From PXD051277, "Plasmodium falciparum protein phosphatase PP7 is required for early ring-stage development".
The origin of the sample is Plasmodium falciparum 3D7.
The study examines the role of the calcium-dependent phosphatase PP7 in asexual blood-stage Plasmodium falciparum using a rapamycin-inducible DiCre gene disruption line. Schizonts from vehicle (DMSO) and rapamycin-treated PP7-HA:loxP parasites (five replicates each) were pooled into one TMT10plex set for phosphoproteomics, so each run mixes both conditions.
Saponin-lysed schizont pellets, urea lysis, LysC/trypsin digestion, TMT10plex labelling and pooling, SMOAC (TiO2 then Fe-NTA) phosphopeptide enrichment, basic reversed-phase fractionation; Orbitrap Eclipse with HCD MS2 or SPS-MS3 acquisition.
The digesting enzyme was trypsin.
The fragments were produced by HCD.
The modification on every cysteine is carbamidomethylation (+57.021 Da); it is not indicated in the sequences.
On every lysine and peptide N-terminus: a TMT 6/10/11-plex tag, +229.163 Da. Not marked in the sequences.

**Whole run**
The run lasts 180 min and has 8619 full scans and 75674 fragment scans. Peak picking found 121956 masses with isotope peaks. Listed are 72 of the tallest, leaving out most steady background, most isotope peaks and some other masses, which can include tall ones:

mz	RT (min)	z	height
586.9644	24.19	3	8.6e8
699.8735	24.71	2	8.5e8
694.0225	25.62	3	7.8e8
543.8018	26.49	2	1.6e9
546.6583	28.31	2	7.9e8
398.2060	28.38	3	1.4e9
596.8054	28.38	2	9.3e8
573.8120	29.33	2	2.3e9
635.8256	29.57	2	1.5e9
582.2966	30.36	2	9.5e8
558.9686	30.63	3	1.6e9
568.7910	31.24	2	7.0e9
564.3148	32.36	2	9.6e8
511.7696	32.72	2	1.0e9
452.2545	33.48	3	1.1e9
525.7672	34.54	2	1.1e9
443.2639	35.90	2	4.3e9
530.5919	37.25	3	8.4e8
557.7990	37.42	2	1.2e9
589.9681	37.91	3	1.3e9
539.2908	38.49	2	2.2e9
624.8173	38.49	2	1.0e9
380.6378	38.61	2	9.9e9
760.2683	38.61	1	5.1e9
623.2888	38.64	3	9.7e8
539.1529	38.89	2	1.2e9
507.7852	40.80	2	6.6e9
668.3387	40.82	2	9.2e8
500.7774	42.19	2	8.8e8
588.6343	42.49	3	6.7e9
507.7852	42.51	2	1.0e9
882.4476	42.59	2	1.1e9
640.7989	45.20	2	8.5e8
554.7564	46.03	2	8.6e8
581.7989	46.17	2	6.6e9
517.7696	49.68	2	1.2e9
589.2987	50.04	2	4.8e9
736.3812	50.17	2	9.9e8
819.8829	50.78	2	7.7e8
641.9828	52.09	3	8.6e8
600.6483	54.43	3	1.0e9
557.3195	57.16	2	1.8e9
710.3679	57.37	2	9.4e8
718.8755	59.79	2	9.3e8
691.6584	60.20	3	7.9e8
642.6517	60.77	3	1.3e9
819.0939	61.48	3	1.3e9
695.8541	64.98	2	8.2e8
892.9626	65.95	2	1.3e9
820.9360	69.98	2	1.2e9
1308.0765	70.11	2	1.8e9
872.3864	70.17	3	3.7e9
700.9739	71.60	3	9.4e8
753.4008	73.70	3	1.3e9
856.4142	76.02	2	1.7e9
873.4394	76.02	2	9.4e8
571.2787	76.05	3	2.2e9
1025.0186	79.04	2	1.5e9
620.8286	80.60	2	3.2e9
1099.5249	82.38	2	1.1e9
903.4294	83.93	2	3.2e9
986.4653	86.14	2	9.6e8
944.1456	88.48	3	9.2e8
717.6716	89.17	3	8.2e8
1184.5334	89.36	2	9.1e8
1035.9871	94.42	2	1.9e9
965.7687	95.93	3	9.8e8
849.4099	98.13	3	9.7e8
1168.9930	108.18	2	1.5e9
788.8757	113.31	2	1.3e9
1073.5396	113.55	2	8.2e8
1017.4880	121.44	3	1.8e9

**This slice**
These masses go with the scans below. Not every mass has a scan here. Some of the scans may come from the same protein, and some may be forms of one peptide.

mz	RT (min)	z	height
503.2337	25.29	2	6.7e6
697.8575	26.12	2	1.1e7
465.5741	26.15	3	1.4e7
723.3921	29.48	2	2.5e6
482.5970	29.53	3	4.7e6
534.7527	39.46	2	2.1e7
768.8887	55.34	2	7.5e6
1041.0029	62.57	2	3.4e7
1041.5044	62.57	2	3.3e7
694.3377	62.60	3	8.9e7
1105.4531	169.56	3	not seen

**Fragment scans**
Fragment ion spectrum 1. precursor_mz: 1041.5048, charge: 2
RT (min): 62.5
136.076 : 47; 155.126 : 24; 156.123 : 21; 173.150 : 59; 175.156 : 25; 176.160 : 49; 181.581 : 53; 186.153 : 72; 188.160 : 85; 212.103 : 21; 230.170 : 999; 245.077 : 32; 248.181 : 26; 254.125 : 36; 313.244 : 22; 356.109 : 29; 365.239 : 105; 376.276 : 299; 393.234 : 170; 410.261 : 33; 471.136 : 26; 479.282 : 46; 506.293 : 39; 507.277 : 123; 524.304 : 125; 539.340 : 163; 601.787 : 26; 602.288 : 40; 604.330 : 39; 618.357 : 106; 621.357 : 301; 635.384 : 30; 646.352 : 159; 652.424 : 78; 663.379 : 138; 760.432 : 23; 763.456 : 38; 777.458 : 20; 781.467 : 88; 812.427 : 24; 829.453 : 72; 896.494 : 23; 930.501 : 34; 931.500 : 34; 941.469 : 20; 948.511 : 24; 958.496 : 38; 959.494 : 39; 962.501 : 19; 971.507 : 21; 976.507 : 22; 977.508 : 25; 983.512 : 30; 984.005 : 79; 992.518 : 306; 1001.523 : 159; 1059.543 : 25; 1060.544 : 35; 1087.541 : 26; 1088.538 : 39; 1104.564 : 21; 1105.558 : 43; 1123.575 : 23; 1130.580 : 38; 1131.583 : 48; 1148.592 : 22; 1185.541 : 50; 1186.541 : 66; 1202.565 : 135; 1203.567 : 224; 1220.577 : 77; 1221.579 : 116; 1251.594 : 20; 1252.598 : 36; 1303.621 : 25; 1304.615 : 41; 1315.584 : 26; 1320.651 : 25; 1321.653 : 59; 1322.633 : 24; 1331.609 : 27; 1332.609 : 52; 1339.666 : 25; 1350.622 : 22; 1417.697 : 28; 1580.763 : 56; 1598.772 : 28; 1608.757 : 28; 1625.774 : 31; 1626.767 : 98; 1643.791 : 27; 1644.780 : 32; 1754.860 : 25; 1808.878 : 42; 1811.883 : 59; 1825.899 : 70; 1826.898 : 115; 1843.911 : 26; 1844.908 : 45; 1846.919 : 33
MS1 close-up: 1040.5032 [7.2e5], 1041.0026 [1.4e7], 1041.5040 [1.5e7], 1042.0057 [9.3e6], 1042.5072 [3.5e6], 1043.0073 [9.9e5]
Top candidate: YNRPS[+79.9663]EEDELYK via the M+1 peak 90%
Fragment annotation: 136.076 is Y immonium | 230.170 is intact tag | 365.239 is a1 | 376.276 is y1 | 393.234 is b1 | 479.282 is a2 | 507.277 is b2 | 539.340 is y2 | 601.787 is b8-98^2 | 602.288 is b8-98^2 13C | 635.384 is a3 | 646.352 is b3-17 | 652.424 is y3 | 663.379 is b3 | 760.432 is b4 | 763.456 is y4-18 | 781.467 is y4 | 829.453 is b5-98 | 896.494 is y5 | 958.496 is b6-98 | 959.494 is b6-98 13C | 1087.541 is b7-98 | 1088.538 is b7-98 13C | 1202.565 is b8-98 | 1203.567 is b8-98 13C | 1320.651 is y9-98 | 1321.653 is y9-98 13C | 1331.609 is b9-98 | 1332.609 is b9-98 13C

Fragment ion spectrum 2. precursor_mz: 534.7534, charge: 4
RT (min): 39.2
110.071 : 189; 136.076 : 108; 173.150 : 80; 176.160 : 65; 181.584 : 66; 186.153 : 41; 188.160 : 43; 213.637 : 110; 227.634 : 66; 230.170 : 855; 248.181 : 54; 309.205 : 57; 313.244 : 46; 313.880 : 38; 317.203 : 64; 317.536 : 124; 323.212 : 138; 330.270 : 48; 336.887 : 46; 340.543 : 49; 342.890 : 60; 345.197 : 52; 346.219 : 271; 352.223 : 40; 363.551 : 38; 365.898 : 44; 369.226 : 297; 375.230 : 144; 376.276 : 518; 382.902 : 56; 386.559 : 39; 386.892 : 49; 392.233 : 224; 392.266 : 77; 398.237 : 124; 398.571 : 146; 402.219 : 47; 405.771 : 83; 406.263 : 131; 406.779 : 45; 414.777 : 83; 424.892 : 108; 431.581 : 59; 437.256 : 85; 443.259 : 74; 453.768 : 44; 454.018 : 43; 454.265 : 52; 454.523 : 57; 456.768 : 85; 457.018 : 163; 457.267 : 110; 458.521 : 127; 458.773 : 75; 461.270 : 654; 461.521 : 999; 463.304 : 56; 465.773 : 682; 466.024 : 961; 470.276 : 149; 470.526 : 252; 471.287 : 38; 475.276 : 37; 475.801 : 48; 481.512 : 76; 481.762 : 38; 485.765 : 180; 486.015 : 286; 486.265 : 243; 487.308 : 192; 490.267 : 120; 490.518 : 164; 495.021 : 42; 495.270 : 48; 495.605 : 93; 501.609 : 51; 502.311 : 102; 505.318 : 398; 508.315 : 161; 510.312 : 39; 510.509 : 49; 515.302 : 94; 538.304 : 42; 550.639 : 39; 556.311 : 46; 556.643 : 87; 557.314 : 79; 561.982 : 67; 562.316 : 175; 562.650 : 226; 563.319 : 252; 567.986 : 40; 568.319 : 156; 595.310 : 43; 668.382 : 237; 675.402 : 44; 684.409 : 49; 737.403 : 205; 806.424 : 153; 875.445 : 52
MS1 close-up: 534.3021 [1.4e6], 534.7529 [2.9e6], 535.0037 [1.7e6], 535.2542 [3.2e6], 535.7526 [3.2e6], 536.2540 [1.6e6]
Top candidate: SHKRS[+79.9663]S[+79.9663]S[+79.9663]YEK 90%
Fragment annotation: 110.071 is H immonium | 136.076 is Y immonium | 227.634 is b2^2 | 230.170 is intact tag | 317.203 is b1 | 323.212 is b4^3 | 376.276 is y1 | 406.263 is b3^2 | 454.265 is b2 | 475.801 is b4-17^2 | 487.308 is y2-18 | 505.318 is y2 | 668.382 is y3 | 737.403 is y4-98

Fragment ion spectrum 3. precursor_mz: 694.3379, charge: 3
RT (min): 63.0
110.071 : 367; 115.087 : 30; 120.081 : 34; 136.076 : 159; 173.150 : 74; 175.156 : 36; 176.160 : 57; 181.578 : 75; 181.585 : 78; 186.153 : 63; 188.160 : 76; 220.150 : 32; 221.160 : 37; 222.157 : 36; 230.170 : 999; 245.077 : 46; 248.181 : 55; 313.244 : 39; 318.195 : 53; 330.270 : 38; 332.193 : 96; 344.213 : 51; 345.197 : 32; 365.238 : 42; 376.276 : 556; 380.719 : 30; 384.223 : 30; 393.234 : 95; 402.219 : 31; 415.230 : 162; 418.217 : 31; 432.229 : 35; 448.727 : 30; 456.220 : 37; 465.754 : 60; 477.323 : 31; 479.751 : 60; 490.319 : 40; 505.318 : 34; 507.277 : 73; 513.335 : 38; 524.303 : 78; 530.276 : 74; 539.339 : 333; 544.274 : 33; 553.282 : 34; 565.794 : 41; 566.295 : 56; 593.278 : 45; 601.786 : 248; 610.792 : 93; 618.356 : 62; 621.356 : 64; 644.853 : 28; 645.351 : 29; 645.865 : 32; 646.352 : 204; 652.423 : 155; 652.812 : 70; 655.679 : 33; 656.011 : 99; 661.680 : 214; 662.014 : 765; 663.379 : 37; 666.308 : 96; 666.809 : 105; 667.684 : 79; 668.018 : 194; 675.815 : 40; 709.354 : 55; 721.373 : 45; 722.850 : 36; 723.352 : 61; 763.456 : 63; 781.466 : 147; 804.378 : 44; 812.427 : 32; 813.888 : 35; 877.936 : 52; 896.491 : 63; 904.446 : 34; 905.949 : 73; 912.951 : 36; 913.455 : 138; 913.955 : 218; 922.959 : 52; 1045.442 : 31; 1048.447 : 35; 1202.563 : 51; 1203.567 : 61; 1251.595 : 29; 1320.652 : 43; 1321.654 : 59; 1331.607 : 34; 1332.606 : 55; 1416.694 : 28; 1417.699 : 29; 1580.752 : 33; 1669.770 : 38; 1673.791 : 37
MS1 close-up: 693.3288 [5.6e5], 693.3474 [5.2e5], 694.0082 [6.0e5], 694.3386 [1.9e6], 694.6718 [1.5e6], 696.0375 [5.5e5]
Top candidate: YNRPS[+79.9663]EEDELYK 99%
Fragment annotation: 136.076 is Y immonium | 230.170 is intact tag | 332.193 is b3^2 | 365.238 is a1 | 376.276 is y1 | 380.719 is b4^2 | 393.234 is b1 | 415.230 is b5-98^2 | 479.751 is b6-98^2 | 507.277 is b2 | 539.339 is y2 | 544.274 is b7-98^2 | 601.786 is b8-98^2 | 646.352 is b3-17 | 652.423 is y3 | 661.680 is precursor-98^3 | 663.379 is b3 | 666.308 is b9-98^2 | 666.809 is b9-98^2 13C | 722.850 is b10-98^2 | 723.352 is b10-98^2 13C | 763.456 is y4-18 | 781.466 is y4 | 804.378 is b11-98^2 | 896.491 is y5 | 1202.563 is b8-98 | 1203.567 is b8-98 13C | 1320.652 is y9-98 | 1321.654 is y9-98 13C | 1331.607 is b9-98 | 1332.606 is b9-98 13C

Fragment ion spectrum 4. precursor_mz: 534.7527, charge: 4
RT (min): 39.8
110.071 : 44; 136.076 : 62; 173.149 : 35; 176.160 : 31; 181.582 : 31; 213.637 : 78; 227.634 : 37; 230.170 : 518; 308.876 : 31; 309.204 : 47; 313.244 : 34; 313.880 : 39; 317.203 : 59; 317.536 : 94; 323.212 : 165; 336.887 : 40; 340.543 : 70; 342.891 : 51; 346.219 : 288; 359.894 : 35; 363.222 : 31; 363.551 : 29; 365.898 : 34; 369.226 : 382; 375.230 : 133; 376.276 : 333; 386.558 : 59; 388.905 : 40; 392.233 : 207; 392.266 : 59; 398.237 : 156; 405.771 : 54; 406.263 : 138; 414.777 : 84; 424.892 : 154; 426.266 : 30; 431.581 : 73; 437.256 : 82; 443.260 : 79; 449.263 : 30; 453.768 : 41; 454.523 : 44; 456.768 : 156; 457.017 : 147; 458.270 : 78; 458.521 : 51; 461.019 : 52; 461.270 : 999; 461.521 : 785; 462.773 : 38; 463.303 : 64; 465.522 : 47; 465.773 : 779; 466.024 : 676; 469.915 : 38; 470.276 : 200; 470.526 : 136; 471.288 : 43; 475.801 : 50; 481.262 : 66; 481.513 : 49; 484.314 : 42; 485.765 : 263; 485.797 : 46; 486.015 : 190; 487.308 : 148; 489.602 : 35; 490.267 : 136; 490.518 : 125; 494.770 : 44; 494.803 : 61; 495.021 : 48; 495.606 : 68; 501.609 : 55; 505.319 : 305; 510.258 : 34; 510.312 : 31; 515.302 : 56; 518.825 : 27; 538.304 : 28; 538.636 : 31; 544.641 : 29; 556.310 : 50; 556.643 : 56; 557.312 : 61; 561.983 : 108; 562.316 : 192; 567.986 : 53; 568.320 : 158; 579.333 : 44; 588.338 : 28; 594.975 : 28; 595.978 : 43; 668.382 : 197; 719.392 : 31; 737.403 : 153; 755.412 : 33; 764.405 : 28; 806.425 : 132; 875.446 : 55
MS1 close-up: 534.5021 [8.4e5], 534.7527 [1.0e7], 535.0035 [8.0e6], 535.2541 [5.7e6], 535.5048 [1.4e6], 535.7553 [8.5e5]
The same precursor as scan 2. The peaks in common include that scan's b1, b2^2, b3^2, b4^3, y1, y2 and y3.
Top candidate: SHKRS[+79.9663]S[+79.9663]S[+79.9663]YEK 95%
Fragment annotation: 110.071 is H immonium | 136.076 is Y immonium | 227.634 is b2^2 | 230.170 is intact tag | 317.203 is b1 | 323.212 is b4^3 | 376.276 is y1 | 406.263 is b3^2 | 426.266 is a2 | 475.801 is b4-17^2 | 484.314 is b4^2 | 487.308 is y2-18 | 505.319 is y2 | 510.258 is precursor-98^4 | 518.825 is b5-98^2 | 668.382 is y3 | 737.403 is y4-98

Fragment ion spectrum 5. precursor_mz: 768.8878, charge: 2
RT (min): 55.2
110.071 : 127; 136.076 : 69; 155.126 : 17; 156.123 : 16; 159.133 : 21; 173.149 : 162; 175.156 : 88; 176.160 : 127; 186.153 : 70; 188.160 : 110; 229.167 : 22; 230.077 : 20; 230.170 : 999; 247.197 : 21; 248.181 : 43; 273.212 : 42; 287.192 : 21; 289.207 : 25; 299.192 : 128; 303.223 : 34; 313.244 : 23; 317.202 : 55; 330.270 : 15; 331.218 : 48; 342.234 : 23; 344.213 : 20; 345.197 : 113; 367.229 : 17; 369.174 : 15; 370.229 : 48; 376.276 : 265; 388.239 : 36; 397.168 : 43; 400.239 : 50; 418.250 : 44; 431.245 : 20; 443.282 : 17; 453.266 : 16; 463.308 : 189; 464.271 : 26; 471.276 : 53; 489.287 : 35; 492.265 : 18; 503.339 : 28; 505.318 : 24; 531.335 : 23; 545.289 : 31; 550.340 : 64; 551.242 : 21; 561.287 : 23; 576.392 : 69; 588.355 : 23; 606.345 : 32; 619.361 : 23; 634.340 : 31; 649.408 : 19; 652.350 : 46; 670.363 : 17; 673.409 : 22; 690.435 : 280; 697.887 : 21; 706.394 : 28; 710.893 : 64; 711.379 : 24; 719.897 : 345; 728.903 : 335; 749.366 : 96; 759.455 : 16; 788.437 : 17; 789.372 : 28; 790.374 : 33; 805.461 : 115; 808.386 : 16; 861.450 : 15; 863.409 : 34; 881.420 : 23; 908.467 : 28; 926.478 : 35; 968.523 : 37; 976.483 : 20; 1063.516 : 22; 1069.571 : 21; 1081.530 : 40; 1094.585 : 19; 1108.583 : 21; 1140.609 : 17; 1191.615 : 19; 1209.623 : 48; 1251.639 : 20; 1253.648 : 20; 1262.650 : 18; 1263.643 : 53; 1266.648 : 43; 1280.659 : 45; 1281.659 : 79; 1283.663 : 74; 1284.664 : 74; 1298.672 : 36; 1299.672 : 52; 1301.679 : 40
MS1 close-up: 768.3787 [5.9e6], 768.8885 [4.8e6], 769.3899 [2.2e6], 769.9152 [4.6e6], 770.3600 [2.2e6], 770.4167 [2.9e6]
Top candidate: TSIGYS[+79.9663]NEK 95%
Fragment annotation: 136.076 is Y immonium | 230.170 is intact tag | 303.223 is a1 | 331.218 is b1 | 376.276 is y1 | 400.239 is b2-18 | 418.250 is b2 | 503.339 is a3 | 505.318 is y2 | 531.335 is b3 | 588.355 is b4 | 619.361 is y3 | 719.897 is precursor-98^2 | 908.467 is y6-98 | 1063.516 is b8-98 | 1108.583 is y8-98

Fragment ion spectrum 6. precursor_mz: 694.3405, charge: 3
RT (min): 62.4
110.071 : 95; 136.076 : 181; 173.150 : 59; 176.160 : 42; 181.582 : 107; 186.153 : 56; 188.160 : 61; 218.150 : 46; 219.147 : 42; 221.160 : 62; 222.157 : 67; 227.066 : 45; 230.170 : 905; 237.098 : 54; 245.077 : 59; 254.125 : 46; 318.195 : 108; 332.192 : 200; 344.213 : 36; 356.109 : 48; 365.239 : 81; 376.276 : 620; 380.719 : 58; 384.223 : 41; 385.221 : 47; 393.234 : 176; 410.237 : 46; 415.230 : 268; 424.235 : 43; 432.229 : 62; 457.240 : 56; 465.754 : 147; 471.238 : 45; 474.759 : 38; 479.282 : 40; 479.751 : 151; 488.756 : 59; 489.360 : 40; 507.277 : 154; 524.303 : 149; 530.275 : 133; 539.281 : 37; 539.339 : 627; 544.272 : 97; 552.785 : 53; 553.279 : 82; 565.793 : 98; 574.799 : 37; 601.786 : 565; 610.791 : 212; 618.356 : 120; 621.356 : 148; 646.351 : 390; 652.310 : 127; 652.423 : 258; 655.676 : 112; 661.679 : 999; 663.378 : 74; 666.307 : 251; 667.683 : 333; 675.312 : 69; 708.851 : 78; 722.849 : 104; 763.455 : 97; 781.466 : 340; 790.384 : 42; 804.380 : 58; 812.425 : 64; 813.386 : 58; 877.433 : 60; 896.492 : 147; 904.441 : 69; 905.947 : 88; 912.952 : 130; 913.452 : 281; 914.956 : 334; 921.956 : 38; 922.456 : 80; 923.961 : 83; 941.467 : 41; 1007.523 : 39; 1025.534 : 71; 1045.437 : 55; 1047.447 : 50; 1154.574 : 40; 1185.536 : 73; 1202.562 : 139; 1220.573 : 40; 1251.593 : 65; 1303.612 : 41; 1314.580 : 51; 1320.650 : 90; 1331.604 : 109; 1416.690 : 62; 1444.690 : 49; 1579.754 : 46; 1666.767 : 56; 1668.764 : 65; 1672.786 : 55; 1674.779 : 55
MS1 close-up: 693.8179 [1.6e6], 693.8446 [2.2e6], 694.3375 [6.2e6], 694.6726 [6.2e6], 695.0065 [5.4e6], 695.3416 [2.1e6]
The same precursor as scan 3. Shared peaks include scan 3's b3, b3^2, b4^2, y1, y2, y3, y4 and y5.
Top candidate: YNRPS[+79.9663]EEDELYK 99%
Fragment annotation: 136.076 is Y immonium | 227.066 is int ED-18 | 230.170 is intact tag | 245.077 is int ED | 332.192 is b3^2 | 365.239 is a1 | 376.276 is y1 | 380.719 is b4^2 | 393.234 is b1 | 415.230 is b5-98^2 | 479.282 is a2 | 479.751 is b6-98^2 | 507.277 is b2 | 539.339 is y2 | 544.272 is b7-98^2 | 601.786 is b8-98^2 | 646.351 is b3-17 | 652.423 is y3 | 661.679 is precursor-98^3 | 663.378 is b3 | 666.307 is b9-98^2 | 722.849 is b10-98^2 | 763.455 is y4-18 | 781.466 is y4 | 804.380 is b11-98^2 | 896.492 is y5 | 1007.523 is y6-18 | 1025.534 is y6 | 1154.574 is y7 | 1202.562 is b8-98 | 1320.650 is y9-98 | 1331.604 is b9-98 | 1444.690 is b10-98

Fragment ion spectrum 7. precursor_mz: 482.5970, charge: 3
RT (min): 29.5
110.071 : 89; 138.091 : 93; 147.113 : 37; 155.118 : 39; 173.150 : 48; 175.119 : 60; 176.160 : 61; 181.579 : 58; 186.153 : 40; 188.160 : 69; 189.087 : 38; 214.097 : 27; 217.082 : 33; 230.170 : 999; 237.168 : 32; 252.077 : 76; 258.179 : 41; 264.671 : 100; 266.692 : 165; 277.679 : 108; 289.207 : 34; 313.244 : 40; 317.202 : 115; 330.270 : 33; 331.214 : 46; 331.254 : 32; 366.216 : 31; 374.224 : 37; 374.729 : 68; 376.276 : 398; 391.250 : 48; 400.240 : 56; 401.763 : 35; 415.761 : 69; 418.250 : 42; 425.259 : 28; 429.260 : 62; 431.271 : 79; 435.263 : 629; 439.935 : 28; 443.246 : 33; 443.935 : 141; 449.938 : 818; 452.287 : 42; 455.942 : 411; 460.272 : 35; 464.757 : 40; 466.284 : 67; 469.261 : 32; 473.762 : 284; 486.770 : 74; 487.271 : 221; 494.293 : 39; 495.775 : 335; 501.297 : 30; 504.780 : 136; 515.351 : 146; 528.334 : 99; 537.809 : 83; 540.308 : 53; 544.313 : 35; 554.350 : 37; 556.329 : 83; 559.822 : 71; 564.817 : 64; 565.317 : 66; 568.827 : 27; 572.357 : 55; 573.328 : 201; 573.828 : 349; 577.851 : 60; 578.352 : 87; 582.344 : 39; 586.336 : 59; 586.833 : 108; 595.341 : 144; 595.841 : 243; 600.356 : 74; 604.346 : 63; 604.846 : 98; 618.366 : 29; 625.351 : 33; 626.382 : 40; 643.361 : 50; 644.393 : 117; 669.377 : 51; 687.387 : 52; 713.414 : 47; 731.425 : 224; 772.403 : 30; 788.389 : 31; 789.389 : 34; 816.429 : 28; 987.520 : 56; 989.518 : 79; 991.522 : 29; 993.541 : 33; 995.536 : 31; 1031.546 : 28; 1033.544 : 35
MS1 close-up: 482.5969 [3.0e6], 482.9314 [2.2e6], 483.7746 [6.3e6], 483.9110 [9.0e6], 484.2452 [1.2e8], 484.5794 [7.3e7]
Top candidate: STS[+79.9663]ISERK 90%; else ST[+79.9663]SISERK 5%
Too few site-determining ions to place the modification firmly.
Fragment annotation (top candidate): 230.170 is intact tag | 258.179 is y2-17^2 | 266.692 is y2^2 | 289.207 is a1 | 317.202 is b1 | 331.214 is y3^2 | 366.216 is y4-17^2 | 374.729 is y4^2 | 376.276 is y1 | 400.240 is b2-18 | 418.250 is b2 | 431.271 is y5^2 | 449.938 is precursor-98^3 | 486.770 is b7-98^2 | 487.271 is b3-98 | 515.351 is y2-17 | 600.356 is b4-98 | 644.393 is y3-17 | 687.387 is b5-98 | 731.425 is y4-17 | 816.429 is b6-98

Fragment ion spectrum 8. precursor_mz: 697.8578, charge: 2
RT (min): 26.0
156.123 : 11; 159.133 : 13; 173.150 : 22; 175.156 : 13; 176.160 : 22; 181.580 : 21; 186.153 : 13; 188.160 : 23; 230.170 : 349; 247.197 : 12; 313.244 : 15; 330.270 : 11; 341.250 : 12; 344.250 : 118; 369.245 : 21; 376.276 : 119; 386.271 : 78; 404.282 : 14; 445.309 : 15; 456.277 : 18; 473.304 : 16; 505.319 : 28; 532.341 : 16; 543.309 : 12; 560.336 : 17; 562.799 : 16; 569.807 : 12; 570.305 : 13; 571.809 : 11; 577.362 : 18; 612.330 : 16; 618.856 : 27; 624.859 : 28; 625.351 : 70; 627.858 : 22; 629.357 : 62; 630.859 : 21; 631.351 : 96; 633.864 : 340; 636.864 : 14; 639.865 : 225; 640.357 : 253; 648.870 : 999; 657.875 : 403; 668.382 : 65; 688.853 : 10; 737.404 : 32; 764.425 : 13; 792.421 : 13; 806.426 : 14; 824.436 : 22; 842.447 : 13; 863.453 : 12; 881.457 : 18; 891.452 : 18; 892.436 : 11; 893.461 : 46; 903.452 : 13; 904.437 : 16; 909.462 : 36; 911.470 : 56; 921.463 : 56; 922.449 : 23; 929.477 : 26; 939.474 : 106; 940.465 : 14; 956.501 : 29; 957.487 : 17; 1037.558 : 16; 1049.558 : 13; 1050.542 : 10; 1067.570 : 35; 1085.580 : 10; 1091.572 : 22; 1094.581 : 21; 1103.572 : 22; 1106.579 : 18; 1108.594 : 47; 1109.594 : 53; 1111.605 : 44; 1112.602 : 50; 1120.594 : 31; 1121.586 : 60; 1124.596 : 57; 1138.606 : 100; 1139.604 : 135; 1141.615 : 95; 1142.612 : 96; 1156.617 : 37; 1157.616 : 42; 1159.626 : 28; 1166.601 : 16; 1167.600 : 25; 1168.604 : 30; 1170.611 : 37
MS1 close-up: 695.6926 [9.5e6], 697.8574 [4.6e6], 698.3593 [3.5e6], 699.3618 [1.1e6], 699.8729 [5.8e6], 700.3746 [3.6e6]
Relative to scan 4, this peptide measures about 741.28 Da lighter. The peaks in common include scan 4's y1, y2 and y3.
Top candidate: RSSS[+79.9663]YEK 99%
Fragment annotation: 230.170 is intact tag | 376.276 is y1 | 386.271 is b1 | 445.309 is a2 | 456.277 is b2-17 | 473.304 is b2 | 505.319 is y2 | 532.341 is a3 | 543.309 is b3-17 | 560.336 is b3 | 629.357 is b4-98 | 648.870 is precursor-98^2 | 668.382 is y3 | 688.853 is precursor-18^2 | 737.404 is y4-98 | 792.421 is b5-98 | 824.436 is y5-98 | 911.470 is y6-98 | 921.463 is b6-98

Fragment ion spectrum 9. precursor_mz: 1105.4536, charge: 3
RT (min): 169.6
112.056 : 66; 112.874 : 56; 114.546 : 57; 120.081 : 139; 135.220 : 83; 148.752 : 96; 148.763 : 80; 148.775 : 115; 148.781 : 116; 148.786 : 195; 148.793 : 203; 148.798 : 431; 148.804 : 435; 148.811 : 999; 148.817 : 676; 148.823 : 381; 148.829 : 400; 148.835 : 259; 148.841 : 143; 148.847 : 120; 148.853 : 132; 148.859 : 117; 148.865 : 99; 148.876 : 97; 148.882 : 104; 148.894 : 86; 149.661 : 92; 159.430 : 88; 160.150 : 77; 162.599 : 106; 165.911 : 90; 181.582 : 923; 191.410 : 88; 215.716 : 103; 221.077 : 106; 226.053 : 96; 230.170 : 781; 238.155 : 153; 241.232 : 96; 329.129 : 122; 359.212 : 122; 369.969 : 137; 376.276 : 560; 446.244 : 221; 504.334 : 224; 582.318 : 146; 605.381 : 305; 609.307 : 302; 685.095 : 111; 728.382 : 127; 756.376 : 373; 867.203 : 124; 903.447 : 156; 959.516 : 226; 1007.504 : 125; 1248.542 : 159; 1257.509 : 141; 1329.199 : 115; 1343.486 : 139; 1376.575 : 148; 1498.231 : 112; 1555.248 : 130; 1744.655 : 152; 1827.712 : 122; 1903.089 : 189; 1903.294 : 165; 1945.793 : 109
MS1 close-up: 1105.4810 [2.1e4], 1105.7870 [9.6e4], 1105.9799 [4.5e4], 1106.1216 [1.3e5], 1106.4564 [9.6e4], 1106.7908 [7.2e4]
Top candidate: unassigned

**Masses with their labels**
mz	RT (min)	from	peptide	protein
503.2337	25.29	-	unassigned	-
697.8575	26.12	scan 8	RSSS[+79.9663]YEK	Pre-mRNA-splicing factor 38B, putative (Q8IM21)
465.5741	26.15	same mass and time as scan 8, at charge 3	RSSS[+79.9663]YEK	Pre-mRNA-splicing factor 38B, putative (Q8IM21)
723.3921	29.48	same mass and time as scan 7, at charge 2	STS[+79.9663]ISERK (site uncertain)	Pre-mRNA-splicing factor 38B, putative (Q8IM21)
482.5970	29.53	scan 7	STS[+79.9663]ISERK (site uncertain)	Pre-mRNA-splicing factor 38B, putative (Q8IM21)
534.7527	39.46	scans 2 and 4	SHKRS[+79.9663]S[+79.9663]S[+79.9663]YEK	Pre-mRNA-splicing factor 38B, putative (Q8IM21)
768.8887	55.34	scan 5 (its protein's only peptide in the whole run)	TSIGYS[+79.9663]NEK	Prolyl 4-hydroxylase subunit alpha, putative (C0H4Z0) (rests on one peptide)
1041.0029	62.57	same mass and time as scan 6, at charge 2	YNRPS[+79.9663]EEDELYK	Pre-mRNA-splicing factor 38B, putative (Q8IM21)
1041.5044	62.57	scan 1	YNRPS[+79.9663]EEDELYK via the M+1 peak	Pre-mRNA-splicing factor 38B, putative (Q8IM21)
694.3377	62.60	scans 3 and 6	YNRPS[+79.9663]EEDELYK	Pre-mRNA-splicing factor 38B, putative (Q8IM21)
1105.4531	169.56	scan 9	unassigned	-

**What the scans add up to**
- Scans 1, 2, 3, 4, 6, 7 and 8: 4 peptides of Pre-mRNA-splicing factor 38B, putative (PF3D7_1407300, Q8IM21). These scans cover residues 430-437, 488-497 and 539-550 of its 690 residues.